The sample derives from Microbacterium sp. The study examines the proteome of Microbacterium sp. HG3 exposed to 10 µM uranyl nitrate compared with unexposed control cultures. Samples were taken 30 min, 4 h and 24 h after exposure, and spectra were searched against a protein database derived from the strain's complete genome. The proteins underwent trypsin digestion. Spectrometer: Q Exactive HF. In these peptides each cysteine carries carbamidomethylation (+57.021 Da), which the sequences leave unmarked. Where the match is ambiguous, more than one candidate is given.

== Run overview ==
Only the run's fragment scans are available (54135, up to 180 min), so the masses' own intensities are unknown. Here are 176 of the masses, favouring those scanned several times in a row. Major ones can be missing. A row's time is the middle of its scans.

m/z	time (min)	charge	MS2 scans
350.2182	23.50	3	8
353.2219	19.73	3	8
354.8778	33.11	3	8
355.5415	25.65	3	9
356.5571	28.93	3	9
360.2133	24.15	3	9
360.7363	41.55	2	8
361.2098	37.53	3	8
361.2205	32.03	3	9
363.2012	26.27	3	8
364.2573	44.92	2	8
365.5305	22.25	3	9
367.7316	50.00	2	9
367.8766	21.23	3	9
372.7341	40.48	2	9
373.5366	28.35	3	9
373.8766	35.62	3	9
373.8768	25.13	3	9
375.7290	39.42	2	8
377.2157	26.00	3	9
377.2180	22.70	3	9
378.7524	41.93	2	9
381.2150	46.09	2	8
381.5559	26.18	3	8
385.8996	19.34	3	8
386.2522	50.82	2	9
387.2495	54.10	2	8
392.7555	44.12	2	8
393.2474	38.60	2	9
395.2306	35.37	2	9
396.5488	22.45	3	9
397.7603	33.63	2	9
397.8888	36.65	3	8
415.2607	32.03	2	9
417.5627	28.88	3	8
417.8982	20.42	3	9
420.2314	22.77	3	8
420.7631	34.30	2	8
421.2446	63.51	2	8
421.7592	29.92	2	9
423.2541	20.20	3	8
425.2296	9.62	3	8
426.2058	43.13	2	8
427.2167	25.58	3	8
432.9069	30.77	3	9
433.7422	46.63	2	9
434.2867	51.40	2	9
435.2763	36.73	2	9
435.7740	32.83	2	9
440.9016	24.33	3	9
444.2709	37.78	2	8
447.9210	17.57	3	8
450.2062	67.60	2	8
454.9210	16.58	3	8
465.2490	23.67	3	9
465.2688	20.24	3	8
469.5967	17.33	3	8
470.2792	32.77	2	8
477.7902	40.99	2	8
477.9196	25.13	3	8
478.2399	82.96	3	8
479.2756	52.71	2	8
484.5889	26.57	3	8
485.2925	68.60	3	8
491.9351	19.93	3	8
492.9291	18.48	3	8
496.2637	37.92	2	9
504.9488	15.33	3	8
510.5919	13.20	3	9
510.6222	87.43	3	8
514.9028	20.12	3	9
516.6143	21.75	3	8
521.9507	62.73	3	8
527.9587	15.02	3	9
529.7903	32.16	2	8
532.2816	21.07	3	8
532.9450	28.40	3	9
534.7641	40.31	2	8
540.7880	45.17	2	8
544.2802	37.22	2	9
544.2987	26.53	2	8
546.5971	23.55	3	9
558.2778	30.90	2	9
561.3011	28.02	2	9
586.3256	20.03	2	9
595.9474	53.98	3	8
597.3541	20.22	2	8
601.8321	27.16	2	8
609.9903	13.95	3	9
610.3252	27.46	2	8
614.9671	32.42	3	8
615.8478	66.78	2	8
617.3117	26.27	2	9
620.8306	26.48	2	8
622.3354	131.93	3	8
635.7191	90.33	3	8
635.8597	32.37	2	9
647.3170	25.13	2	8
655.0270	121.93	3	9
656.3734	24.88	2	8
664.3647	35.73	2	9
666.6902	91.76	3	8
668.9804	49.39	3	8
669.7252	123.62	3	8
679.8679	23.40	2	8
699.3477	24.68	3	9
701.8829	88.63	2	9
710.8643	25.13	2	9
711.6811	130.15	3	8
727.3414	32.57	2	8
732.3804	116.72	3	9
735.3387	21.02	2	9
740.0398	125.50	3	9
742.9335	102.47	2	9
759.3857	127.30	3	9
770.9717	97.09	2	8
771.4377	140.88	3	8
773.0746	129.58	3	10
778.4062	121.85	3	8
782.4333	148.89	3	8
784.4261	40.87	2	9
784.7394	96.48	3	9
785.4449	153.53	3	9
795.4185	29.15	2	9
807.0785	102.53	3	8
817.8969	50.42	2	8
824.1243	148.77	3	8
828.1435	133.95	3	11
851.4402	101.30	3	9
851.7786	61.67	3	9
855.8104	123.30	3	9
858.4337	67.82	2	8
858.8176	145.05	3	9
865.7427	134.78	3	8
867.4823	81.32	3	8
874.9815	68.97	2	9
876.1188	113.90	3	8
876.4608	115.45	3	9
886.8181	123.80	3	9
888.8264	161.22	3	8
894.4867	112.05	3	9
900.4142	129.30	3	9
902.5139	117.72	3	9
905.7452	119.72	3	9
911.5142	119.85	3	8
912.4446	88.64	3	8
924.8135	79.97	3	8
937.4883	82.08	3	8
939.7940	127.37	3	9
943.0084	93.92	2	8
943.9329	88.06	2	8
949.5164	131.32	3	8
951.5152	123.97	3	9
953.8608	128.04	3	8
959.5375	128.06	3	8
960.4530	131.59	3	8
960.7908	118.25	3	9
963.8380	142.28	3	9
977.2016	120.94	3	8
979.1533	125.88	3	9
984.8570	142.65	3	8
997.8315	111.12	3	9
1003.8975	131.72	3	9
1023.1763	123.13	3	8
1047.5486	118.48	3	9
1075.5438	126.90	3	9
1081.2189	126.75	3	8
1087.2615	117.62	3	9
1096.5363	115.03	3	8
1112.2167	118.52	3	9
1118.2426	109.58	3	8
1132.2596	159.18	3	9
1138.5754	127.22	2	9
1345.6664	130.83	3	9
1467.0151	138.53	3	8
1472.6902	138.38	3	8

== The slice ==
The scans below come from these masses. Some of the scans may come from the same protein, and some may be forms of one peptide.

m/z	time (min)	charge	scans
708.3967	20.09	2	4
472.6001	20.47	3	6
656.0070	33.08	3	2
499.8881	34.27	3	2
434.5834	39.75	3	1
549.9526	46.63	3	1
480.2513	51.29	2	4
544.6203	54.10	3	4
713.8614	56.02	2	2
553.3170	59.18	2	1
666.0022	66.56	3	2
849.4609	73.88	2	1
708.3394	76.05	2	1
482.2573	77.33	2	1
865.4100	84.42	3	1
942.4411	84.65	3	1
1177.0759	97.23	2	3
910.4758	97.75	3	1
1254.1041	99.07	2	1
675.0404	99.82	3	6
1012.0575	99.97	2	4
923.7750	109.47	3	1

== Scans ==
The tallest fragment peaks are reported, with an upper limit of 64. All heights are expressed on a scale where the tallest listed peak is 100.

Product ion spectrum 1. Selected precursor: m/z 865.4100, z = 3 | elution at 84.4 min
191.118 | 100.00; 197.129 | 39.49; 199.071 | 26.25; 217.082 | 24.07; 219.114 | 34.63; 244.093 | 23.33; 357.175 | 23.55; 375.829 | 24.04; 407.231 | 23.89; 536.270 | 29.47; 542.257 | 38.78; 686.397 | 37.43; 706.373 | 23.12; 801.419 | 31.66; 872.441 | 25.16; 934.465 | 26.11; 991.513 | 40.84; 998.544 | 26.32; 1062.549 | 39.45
ID: AASPTNPYSEAGVDTAAGDLAVELM[Oxidation]K
Conf.: 0.60
Runners-up: something unlisted, probability 0.40
From: Phosphoribosylformylglycinamidine cyclo-ligase (purM, A0ACD4B6V3, Microbacterium maritypicum), if the peptide is right
Marked peaks: 407.231 y3; 536.270 y4; 706.373 y6; 991.513 y9; 1062.549 y10; 542.257 b6; 998.544 y10-CH4SO; 244.093 int(AGD); 357.175 int(ASPT)

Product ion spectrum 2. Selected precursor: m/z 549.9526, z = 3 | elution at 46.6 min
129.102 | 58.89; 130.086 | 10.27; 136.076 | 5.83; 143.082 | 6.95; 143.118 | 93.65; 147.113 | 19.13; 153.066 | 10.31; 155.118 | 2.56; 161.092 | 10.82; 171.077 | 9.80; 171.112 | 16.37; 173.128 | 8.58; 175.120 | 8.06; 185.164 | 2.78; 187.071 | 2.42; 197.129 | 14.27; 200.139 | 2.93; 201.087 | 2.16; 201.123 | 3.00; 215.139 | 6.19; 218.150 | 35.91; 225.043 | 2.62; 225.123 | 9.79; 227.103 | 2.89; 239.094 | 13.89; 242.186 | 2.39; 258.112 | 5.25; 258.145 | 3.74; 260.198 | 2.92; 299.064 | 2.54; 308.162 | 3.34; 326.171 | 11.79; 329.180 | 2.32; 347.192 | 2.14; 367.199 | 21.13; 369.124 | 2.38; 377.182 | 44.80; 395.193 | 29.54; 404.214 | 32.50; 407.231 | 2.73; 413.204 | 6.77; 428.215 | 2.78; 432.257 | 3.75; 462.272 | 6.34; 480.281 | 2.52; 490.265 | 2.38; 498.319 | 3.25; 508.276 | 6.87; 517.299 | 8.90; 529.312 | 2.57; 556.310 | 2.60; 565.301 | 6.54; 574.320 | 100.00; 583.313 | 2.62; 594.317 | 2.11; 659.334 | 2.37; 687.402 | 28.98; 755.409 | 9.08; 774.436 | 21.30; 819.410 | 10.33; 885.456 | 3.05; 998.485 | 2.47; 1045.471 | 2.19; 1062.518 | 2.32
ID: GISSLKNEPEWM[Oxidation]LK
Conf.: 0.90
Marked peaks: 147.113 y1; 260.198 y2; 407.231 y3; 819.410 y6; 171.112 b2; 258.145 b3; 129.102 y1-H2O; 130.086 y1-NH3; 242.186 y2-H2O; 529.312 y4-CH4SO; 755.409 y6-CH4SO; 1045.471 y8-NH3; 143.118 a2

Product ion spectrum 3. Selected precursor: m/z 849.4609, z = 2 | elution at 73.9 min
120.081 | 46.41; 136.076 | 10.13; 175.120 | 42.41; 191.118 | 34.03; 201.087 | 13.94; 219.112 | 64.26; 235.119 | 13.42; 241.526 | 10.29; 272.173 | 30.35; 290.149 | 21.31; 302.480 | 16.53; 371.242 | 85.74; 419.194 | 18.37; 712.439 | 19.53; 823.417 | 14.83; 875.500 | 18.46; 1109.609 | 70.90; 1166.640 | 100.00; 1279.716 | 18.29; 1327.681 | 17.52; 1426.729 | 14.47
ID: AFAELGPHYLLDVPR
Conf.: 0.90
Marked peaks: 175.120 y1; 272.173 y2; 371.242 y3; 712.439 y6; 875.500 y7; 1109.609 y9; 1166.640 y10; 1279.716 y11; 219.112 b2; 290.149 b3; 419.194 b4; 823.417 b8; 1327.681 b12; 1426.729 b13; 191.118 a2; 201.087 int(AE); 235.119 int(PH); 120.081 F immonium; 136.076 Y immonium

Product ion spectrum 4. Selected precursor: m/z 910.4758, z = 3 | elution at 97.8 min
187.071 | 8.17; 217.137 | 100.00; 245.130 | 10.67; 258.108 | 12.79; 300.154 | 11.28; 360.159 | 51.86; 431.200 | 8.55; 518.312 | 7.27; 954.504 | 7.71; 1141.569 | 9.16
ID: MLDAAGGIAWIGLYRPSPEEVASVAR
Conf.: 0.60
Runners-up: something unlisted, probability 0.40
Marked peaks: 1141.569 y11; 245.130 b2; 360.159 b3; 431.200 b4; 217.137 a2; 187.071 int(DA); 258.108 int(DAA); 300.154 int(LDA)

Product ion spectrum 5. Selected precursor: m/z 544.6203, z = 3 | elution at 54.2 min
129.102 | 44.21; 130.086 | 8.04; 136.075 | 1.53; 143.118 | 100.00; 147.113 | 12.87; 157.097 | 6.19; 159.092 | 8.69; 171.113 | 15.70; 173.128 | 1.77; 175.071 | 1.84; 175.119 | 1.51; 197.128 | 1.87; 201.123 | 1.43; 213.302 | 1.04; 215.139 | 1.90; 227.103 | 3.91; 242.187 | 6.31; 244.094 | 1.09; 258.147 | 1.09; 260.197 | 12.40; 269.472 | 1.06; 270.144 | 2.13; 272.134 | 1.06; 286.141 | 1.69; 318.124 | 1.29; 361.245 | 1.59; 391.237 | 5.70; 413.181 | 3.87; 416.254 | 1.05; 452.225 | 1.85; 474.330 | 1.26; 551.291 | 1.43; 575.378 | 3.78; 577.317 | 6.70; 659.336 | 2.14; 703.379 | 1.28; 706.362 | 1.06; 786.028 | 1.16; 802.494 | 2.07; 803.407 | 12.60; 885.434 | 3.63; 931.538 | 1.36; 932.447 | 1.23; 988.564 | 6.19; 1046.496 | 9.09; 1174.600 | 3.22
Against scan 2, the neutral mass is about 16.00 Da lighter. Shared peaks include scan 2's b2, b3, y1 and y2. Shifted by that mass: scan 2's y3 to 391.237, y6 to 803.407.
ID: GISSLKNEPEWMLK
Conf.: 0.99
Marked peaks: 147.113 y1; 260.197 y2; 391.237 y3; 577.317 y4; 706.362 y5; 803.407 y6; 932.447 y7; 1046.496 y8; 1174.600 y9; 171.113 b2; 258.147 b3; 129.102 y1-H2O; 130.086 y1-NH3; 242.187 y2-H2O; 143.118 a2; 173.128 int(IS-CO); 175.071 int(SS); 201.123 int(IS); 227.103 int(EP); 244.094 int(NE); 413.181 int(PEW); 416.254 int(SSLK); 159.092 W immonium

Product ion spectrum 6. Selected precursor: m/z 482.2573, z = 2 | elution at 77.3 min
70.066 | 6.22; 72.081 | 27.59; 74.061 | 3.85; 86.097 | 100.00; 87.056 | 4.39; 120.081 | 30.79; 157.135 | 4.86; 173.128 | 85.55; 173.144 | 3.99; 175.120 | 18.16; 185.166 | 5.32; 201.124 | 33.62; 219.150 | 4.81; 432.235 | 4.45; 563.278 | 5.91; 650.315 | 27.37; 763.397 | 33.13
ID: SLLSMWAR
Conf.: 0.99
From: Ferritin-like domain-containing protein (NMQ05_11680, A0ACD4B2P1, Microbacterium maritypicum)
Marked peaks: 175.120 y1; 432.235 y3; 563.278 y4; 650.315 y5; 763.397 y6; 201.124 b2; 173.128 a2; 86.097 L/I immonium

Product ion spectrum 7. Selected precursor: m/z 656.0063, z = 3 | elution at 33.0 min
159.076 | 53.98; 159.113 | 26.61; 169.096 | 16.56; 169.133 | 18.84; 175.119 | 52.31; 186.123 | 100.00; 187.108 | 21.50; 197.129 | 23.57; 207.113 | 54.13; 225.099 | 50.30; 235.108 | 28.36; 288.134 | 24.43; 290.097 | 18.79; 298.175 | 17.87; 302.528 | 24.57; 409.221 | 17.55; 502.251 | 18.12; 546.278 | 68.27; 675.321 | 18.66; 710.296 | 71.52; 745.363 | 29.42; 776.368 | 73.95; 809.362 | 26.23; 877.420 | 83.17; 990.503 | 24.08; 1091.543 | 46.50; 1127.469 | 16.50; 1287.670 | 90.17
ID: ASFSTGKPVTLTTEHFSR
Conf.: 0.99
Marked peaks: 175.119 y1; 409.221 y3; 546.278 y4; 675.321 y5; 776.368 y6; 877.420 y7; 990.503 y8; 1091.543 y9; 1287.670 y11; 159.076 b2; 288.134 b3-H2O; 169.133 int(PV-CO); 186.123 int(GK); 197.129 int(PV); 207.113 int(SF-CO); 235.108 int(SF); 298.175 int(PVT)

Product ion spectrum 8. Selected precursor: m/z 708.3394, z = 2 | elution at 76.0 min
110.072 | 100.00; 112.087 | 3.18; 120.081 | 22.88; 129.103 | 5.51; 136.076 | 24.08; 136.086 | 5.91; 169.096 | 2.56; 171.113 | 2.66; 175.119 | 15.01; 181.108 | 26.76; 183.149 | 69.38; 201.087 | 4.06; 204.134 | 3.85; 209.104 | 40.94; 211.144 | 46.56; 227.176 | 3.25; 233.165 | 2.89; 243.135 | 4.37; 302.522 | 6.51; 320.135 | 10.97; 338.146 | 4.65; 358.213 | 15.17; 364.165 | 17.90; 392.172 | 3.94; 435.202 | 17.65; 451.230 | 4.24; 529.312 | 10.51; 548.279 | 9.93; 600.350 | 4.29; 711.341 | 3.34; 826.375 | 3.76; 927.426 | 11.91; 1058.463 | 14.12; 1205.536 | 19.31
ID: PLFMTDYIACGK
Conf.: 0.99
From: Phosphoribosylformylglycinamidine cyclo-ligase (purM, A0ACD4B6V3, Microbacterium maritypicum)
Marked peaks: 204.134 y2; 364.165 y3; 435.202 y4; 826.375 y7; 927.426 y8; 1058.463 y9; 1205.536 y10; 211.144 b2; 358.213 b3; 129.103 y1-H2O; 183.149 a2; 120.081 F immonium; 136.076 Y immonium

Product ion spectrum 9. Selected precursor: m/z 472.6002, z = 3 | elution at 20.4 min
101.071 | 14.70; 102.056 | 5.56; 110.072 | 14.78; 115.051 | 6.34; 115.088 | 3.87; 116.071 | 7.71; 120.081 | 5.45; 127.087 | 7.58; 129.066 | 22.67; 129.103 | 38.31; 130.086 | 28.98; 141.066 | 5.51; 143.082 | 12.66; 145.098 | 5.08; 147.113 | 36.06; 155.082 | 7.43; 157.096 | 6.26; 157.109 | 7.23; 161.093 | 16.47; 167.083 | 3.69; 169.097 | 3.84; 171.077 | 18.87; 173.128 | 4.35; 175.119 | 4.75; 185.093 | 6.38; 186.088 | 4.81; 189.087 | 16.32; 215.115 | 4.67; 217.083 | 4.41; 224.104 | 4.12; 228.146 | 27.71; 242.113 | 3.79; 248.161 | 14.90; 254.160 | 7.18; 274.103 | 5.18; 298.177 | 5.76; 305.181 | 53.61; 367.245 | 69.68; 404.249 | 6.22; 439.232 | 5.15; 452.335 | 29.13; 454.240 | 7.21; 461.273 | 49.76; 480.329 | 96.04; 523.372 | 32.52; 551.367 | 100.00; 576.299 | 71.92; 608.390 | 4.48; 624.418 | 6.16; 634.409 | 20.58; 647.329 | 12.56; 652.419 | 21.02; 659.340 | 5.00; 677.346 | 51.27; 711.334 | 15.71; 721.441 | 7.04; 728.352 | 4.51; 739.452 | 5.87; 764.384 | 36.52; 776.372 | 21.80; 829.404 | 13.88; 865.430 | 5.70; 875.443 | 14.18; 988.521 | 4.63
ID: RPLLATSTDGVGTK
Conf.: 0.99
From: Phosphoribosylformylglycinamidine cyclo-ligase (purM, A0ACD4B6V3, Microbacterium maritypicum)
Marked peaks: 147.113 y1; 248.161 y2; 305.181 y3; 404.249 y4; 461.273 y5; 576.299 y6; 677.346 y7; 764.384 y8; 865.430 y9; 254.160 b2; 367.245 b3; 480.329 b4; 551.367 b5; 652.419 b6; 739.452 b7; 129.103 y1-H2O; 130.086 y1-NH3; 116.071 y2-NH3(2+); 659.340 y7-H2O; 175.119 b3-H2O(2+); 634.409 b6-H2O; 721.441 b7-H2O; 452.335 a4; 523.372 a5; 624.418 a6; 157.096 int(GV); 161.093 int(TS-CO); 171.077 int(TS-H2O); 189.087 int(TS); 217.083 int(TD); 274.103 int(TDG)

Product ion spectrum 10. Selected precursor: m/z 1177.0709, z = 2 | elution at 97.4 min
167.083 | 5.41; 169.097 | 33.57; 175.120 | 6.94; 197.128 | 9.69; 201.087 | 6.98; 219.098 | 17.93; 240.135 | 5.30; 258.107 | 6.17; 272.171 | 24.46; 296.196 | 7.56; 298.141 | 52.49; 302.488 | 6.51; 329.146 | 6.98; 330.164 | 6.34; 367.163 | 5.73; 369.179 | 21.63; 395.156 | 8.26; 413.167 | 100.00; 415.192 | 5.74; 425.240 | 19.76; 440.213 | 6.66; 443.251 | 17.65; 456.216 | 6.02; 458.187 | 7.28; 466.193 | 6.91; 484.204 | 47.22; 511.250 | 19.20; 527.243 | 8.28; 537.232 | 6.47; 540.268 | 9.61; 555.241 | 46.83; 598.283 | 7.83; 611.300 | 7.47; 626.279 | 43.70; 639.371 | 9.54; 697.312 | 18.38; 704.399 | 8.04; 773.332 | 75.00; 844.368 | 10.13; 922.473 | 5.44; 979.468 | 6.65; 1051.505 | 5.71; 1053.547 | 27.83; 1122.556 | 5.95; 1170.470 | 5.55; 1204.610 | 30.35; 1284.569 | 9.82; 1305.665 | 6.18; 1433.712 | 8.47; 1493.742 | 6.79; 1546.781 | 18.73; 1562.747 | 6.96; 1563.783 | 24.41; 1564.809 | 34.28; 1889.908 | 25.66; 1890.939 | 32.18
ID: no confident match

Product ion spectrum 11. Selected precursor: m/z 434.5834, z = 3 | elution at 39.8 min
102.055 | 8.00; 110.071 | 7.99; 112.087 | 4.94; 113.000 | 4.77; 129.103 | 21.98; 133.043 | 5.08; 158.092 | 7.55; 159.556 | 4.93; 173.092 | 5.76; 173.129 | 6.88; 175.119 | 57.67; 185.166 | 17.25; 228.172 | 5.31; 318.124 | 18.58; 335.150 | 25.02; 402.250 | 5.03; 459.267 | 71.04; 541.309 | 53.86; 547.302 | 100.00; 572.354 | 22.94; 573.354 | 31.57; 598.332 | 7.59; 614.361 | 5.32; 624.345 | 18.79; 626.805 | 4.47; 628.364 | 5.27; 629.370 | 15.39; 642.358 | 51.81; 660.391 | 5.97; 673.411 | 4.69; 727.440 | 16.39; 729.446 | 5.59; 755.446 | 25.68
ID: RLVGDTILVCR
Conf.: 0.99
From: Ferritin-like domain-containing protein (NMQ05_11680, A0ACD4B2P1, Microbacterium maritypicum)
Marked peaks: 175.119 y1; 335.150 y2; 547.302 y4; 660.391 y5; 541.309 b5; 642.358 b6; 755.446 b7; 158.092 y1-NH3; 318.124 y2-NH3; 624.345 b6-H2O; 614.361 a6; 112.087 R-NH3 immonium; 133.043 C(cam) immonium
Looks chimeric with: VKVTAEVIGNLR (3+, m/z 433.60): 228.172 b2; 459.267 y4; 572.354 y5; 628.364 b6; 727.440 b7

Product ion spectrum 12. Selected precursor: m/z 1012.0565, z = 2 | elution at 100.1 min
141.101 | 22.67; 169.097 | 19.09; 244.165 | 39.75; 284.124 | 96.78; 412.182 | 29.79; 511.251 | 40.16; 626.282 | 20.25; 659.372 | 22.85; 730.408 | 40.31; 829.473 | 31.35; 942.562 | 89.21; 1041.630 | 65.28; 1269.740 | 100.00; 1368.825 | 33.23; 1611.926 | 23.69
ID: SGVPADQVDLVIVATISNPK
Conf.: 0.90
Marked peaks: 244.165 y2; 659.372 y6; 730.408 y7; 829.473 y8; 942.562 y9; 1041.630 y10; 1269.740 y12; 1368.825 y13; 141.101 int(PA-CO); 169.097 int(PA); 284.124 int(PAD); 412.182 int(PADQ); 511.251 int(PADQV); 626.282 int(PADQVD)

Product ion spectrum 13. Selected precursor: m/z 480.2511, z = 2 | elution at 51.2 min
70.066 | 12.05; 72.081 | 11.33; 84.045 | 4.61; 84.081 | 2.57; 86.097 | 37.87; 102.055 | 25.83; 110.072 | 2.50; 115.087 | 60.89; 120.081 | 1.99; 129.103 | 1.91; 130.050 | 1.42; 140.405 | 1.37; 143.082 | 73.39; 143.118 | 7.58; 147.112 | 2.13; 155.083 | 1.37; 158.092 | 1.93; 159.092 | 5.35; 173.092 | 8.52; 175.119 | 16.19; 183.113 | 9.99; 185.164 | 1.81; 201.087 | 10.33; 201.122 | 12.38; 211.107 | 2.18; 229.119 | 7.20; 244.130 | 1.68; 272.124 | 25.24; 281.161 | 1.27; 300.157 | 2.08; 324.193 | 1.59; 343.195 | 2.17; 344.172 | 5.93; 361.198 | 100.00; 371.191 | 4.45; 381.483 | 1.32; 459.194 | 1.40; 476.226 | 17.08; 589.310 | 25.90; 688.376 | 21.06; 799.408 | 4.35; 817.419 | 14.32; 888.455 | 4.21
ID: AAEVLDWR
Conf.: 0.99
From: UDP-glucose 4-epimerase (galE, A0AAD3X5L1, Microbacterium maritypicum)
Marked peaks: 175.119 y1; 361.198 y2; 476.226 y3; 589.310 y4; 688.376 y5; 817.419 y6; 888.455 y7; 143.082 b2; 272.124 b3; 371.191 b4; 158.092 y1-NH3; 344.172 y2-NH3; 459.194 y3-NH3; 799.408 y6-H2O; 115.087 a2; 244.130 a3; 343.195 a4; 173.092 int(AE-CO); 201.087 int(AE); 201.122 int(EV-CO); 211.107 int(EV-H2O); 229.119 int(EV); 300.157 int(AEV); 72.081 V immonium; 84.045 E-H2O immonium; 86.097 L/I immonium; 102.055 E immonium; 159.092 W immonium

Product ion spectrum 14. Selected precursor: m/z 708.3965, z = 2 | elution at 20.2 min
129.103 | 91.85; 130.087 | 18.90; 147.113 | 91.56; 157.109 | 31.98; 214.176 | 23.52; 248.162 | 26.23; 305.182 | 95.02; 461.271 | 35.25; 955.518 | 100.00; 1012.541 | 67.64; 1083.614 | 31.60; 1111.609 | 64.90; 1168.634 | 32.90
The same neutral mass as scan 9, in a different charge state and at about the same time. Shared peaks include that scan's y1, y2, y3 and y5.
ID: RPLLATSTDGVGTK
Conf.: 0.90
From: Phosphoribosylformylglycinamidine cyclo-ligase (purM, A0ACD4B6V3, Microbacterium maritypicum)
Marked peaks: 147.113 y1; 248.162 y2; 305.182 y3; 461.271 y5; 955.518 b9; 1012.541 b10; 1111.609 b11; 1168.634 b12; 129.103 y1-H2O; 130.087 y1-NH3; 1083.614 a11

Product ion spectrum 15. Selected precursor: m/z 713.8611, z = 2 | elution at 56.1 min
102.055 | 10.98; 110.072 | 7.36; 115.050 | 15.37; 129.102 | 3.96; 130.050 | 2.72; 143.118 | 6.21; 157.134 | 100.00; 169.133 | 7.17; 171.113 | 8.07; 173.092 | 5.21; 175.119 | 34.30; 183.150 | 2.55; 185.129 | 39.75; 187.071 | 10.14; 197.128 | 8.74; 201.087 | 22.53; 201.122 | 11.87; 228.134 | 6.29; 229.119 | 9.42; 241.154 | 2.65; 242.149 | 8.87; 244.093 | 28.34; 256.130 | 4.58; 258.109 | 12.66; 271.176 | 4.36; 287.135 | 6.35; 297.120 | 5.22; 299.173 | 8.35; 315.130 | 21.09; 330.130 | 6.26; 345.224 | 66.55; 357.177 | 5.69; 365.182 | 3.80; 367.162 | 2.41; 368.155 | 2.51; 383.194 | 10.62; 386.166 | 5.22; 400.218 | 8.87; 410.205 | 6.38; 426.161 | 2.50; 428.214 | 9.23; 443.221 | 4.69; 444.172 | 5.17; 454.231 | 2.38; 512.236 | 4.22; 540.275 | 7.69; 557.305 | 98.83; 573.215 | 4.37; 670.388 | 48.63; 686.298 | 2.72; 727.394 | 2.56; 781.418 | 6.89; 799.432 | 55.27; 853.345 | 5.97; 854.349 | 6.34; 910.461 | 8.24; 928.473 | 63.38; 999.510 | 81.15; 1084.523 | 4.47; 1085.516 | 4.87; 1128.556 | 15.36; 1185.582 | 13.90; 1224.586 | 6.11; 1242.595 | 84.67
ID: ALGGEAEELPDGLR
Conf.: 0.75
Runners-up: AIGGEAEELPDGLR, probability 0.25
The sequence fits with Ile and with Leu.
Marked peaks for the first candidate: 175.119 y1; 345.224 y3; 557.305 y5; 670.388 y6; 799.432 y7; 400.218 y7(2+); 928.473 y8; 999.510 y9; 1128.556 y10; 1185.582 y11; 1242.595 y12; 185.129 b2; 242.149 b3; 299.173 b4; 428.214 b5; 271.176 y2-NH3; 443.221 y4-NH3; 540.275 y5-NH3; 781.418 y7-H2O; 910.461 y8-H2O; 1224.586 y12-H2O; 410.205 b5-H2O; 157.134 a2; 115.050 int(GG); 143.118 int(LG-CO); 171.113 int(LG); 173.092 int(EA-CO); 187.071 int(GE); 201.087 int(EA); 228.134 int(LGG); 244.093 int(GGE); 258.109 int(GEA); 315.130 int(GGEA); 330.130 int(EAE); 357.177 int(LGGE); 383.194 int(LPDG); 102.055 E immonium

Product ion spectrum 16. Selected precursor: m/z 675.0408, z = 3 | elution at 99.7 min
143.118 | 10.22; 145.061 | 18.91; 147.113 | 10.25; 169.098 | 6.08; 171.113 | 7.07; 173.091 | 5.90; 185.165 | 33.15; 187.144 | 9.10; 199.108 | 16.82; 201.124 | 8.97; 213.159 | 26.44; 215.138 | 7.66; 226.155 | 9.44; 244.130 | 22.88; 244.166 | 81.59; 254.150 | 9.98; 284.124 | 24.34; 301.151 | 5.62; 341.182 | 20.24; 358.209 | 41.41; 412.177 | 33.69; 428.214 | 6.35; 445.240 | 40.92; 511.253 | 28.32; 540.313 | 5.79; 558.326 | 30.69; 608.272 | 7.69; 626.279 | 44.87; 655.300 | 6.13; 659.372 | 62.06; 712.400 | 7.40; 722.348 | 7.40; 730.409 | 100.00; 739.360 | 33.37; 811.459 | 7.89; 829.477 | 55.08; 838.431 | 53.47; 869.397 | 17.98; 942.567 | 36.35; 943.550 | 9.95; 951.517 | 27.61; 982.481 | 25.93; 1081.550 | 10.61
The same neutral mass as scan 12, at another charge and at about the same time. The peaks in common include that scan's y2, y6, y7, y8 and y9.
ID: SGVPADQVDLVIVATISNPK
Conf.: 0.99
Marked peaks: 147.113 y1; 244.166 y2; 358.209 y3; 445.240 y4; 558.326 y5; 659.372 y6; 730.409 y7; 829.477 y8; 942.567 y9; 145.061 b2; 244.130 b3; 341.182 b4; 655.300 b7; 869.397 b9; 982.481 b10; 1081.550 b11; 226.155 y2-H2O; 428.214 y4-NH3; 540.313 y5-H2O; 712.400 y7-H2O; 811.459 y8-H2O; 143.118 int(VA-CO); 169.098 int(PA); 171.113 int(VA); 173.091 int(AT); 185.165 int(LV-CO); 187.144 int(TI-CO); 201.124 int(IS); 213.159 int(LV); 215.138 int(TI); 254.150 int(GVP); 284.124 int(PAD); 511.253 int(PADQV); 626.279 int(PADQVD)

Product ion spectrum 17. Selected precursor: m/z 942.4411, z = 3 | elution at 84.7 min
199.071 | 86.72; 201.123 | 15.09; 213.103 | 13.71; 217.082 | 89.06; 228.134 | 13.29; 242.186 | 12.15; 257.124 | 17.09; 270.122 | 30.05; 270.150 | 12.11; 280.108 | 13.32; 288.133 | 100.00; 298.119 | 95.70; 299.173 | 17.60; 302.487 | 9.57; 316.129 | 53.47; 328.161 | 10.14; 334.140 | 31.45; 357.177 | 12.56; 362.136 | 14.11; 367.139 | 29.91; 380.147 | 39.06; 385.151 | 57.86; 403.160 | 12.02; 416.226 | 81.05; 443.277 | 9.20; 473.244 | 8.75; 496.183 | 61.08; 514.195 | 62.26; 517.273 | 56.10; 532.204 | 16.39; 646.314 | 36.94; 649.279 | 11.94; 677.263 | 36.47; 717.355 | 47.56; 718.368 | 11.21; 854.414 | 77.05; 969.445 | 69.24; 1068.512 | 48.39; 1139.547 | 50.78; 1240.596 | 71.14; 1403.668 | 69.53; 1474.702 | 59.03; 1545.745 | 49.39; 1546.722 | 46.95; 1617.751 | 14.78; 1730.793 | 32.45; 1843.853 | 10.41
ID: EWSEYSTVINAAAYTAVDHAETPSGR
Conf.: 0.99
Marked peaks: 416.226 y4; 517.273 y5; 646.314 y6; 717.355 y7; 854.414 y8; 969.445 y9; 1068.512 y10; 1139.547 y11; 1240.596 y12; 1403.668 y13; 1474.702 y14; 1545.745 y15; 1730.793 y17; 316.129 b2; 403.160 b3; 532.204 b4; 298.119 b2-H2O; 385.151 b3-H2O; 514.195 b4-H2O; 677.263 b5-H2O; 288.133 a2; 199.071 int(SE-H2O); 201.123 int(TV); 217.082 int(SE); 228.134 int(IN); 257.124 int(NAA); 299.173 int(INA); 328.161 int(NAAA); 362.136 int(SEY-H2O); 380.147 int(SEY)

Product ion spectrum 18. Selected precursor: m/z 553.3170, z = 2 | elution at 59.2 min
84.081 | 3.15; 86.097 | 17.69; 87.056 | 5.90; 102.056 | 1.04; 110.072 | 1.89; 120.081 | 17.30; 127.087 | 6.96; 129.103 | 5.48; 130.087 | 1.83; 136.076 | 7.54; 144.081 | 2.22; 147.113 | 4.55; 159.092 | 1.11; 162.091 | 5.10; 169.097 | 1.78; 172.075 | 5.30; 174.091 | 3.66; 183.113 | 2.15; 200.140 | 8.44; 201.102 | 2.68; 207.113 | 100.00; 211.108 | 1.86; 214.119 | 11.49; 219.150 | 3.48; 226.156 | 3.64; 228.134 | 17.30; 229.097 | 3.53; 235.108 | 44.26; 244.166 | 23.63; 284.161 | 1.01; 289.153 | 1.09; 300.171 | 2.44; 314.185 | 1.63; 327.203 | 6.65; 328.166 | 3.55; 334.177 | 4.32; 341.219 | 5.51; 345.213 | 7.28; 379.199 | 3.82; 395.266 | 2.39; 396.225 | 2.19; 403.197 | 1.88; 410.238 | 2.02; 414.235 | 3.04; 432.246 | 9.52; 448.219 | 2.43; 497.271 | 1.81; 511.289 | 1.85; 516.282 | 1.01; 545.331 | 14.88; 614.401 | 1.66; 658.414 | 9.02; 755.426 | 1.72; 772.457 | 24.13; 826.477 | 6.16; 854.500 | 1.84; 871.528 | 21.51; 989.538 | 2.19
ID: SFVNIISTPK
Conf.: 0.99
Marked peaks: 147.113 y1; 244.166 y2; 345.213 y3; 432.246 y4; 545.331 y5; 658.414 y6; 772.457 y7; 871.528 y8; 235.108 b2; 334.177 b3; 448.219 b4; 129.103 y1-H2O; 130.087 y1-NH3; 226.156 y2-H2O; 327.203 y3-H2O; 414.235 y4-H2O; 755.426 y7-NH3; 854.500 y8-NH3; 207.113 a2; 200.140 int(NI-CO); 214.119 int(VN); 228.134 int(NI); 341.219 int(NII); 84.081 K-NH3 immonium; 86.097 L/I immonium; 87.056 N immonium; 120.081 F immonium

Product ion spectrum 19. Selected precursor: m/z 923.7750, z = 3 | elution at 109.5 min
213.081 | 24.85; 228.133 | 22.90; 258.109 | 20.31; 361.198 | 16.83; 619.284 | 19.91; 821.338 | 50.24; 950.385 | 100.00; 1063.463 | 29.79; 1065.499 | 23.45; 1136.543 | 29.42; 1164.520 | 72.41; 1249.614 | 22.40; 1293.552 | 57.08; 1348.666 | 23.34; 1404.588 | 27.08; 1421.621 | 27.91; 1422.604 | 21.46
ID: EDDARHEIVAIVQETIESDEEWR
Conf.: 0.99
From: Ferritin-like domain-containing protein (NMQ05_11680, A0ACD4B2P1, Microbacterium maritypicum)
Marked peaks: 361.198 y2; 619.284 y4; 821.338 y6; 950.385 y7; 1063.463 y8; 1164.520 y9; 1293.552 y10; 1421.621 y11; 1065.499 b9; 1136.543 b10; 1249.614 b11; 1348.666 b12; 1404.588 y11-NH3; 228.133 int(VQ); 258.109 int(QE)

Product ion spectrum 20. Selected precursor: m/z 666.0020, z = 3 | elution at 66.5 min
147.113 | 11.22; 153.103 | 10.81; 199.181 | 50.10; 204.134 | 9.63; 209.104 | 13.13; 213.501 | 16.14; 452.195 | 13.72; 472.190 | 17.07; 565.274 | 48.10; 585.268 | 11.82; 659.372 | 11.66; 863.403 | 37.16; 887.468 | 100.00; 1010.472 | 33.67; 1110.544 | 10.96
ID: AHQDLPSGGFVPMENIVGK
Conf.: 0.99
Marked peaks: 147.113 y1; 204.134 y2; 659.372 y6; 887.468 y8; 209.104 b2; 565.274 b5; 863.403 b9; 1010.472 b10; 472.190 int(PMEN); 585.268 int(PMENI)

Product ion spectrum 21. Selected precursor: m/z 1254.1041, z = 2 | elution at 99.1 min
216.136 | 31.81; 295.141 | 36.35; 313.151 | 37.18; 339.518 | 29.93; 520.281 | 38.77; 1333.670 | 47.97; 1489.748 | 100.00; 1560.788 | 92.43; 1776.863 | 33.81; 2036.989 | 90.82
ID: ASPTNPYSEAGVDTAAGDLAVELMK
Conf.: 0.90
From: Phosphoribosylformylglycinamidine cyclo-ligase (purM, A0ACD4B6V3, Microbacterium maritypicum)
Marked peaks: 520.281 y4; 1333.670 y13; 1489.748 y15; 1560.788 y16; 1776.863 y18; 2036.989 y20; 295.141 int(PTN-H2O); 313.151 int(PTN)

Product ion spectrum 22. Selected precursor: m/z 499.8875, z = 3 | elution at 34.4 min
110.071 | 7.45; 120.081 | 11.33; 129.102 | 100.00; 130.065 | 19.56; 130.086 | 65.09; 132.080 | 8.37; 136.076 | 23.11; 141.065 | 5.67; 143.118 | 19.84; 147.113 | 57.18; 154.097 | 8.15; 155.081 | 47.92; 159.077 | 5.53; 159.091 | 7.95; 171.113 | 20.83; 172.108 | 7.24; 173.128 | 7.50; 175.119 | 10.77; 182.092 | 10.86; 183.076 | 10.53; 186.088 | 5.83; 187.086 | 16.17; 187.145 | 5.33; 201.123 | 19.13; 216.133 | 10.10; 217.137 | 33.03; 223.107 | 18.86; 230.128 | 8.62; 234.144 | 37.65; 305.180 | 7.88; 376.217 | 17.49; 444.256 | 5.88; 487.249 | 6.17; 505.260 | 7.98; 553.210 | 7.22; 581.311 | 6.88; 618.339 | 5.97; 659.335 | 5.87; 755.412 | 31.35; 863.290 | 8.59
ID: none found

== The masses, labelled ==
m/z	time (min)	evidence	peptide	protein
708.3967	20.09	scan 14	RPLLATSTDGVGTK	purM
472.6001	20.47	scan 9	RPLLATSTDGVGTK	purM
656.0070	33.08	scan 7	ASFSTGKPVTLTTEHFSR	-
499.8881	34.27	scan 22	no label	-
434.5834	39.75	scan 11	RLVGDTILVCR	Ferritin-like domain-containing protein (A0ACD4B2P1)
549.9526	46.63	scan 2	GISSLKNEPEWM[Oxidation]LK	-
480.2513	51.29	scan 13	AAEVLDWR	galE
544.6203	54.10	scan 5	GISSLKNEPEWMLK	-
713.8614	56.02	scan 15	ALGGEAEELPDGLR (I or L uncertain)	-
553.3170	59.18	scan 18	SFVNIISTPK	-
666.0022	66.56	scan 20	AHQDLPSGGFVPMENIVGK	-
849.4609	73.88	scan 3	AFAELGPHYLLDVPR	-
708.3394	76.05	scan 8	PLFMTDYIACGK	purM
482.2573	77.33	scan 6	SLLSMWAR	Ferritin-like domain-containing protein (A0ACD4B2P1)
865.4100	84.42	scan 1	AASPTNPYSEAGVDTAAGDLAVELM[Oxidation]K (uncertain)	purM, if the peptide is right
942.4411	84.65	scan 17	EWSEYSTVINAAAYTAVDHAETPSGR	-
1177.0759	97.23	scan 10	no label	-
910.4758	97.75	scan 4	MLDAAGGIAWIGLYRPSPEEVASVAR (uncertain)	-
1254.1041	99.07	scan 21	ASPTNPYSEAGVDTAAGDLAVELMK	purM
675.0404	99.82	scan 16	SGVPADQVDLVIVATISNPK	-
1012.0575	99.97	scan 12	SGVPADQVDLVIVATISNPK	-
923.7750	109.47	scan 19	EDDARHEIVAIVQETIESDEEWR	Ferritin-like domain-containing protein (A0ACD4B2P1)

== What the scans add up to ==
- Scans 6, 11 and 19: 3 peptides of Ferritin-like domain-containing protein (NMQ05_11680, A0ACD4B2P1, Microbacterium maritypicum). These scans cover residues 159-200 of its 237 residues.
- Scans 8, 9, 14 and 21: 3 peptides of Phosphoribosylformylglycinamidine cyclo-ligase (purM, A0ACD4B6V3, Microbacterium maritypicum). These scans cover residues 3-27, 59-72 and 104-115 of its 376 residues. Scan 1 may belong here too.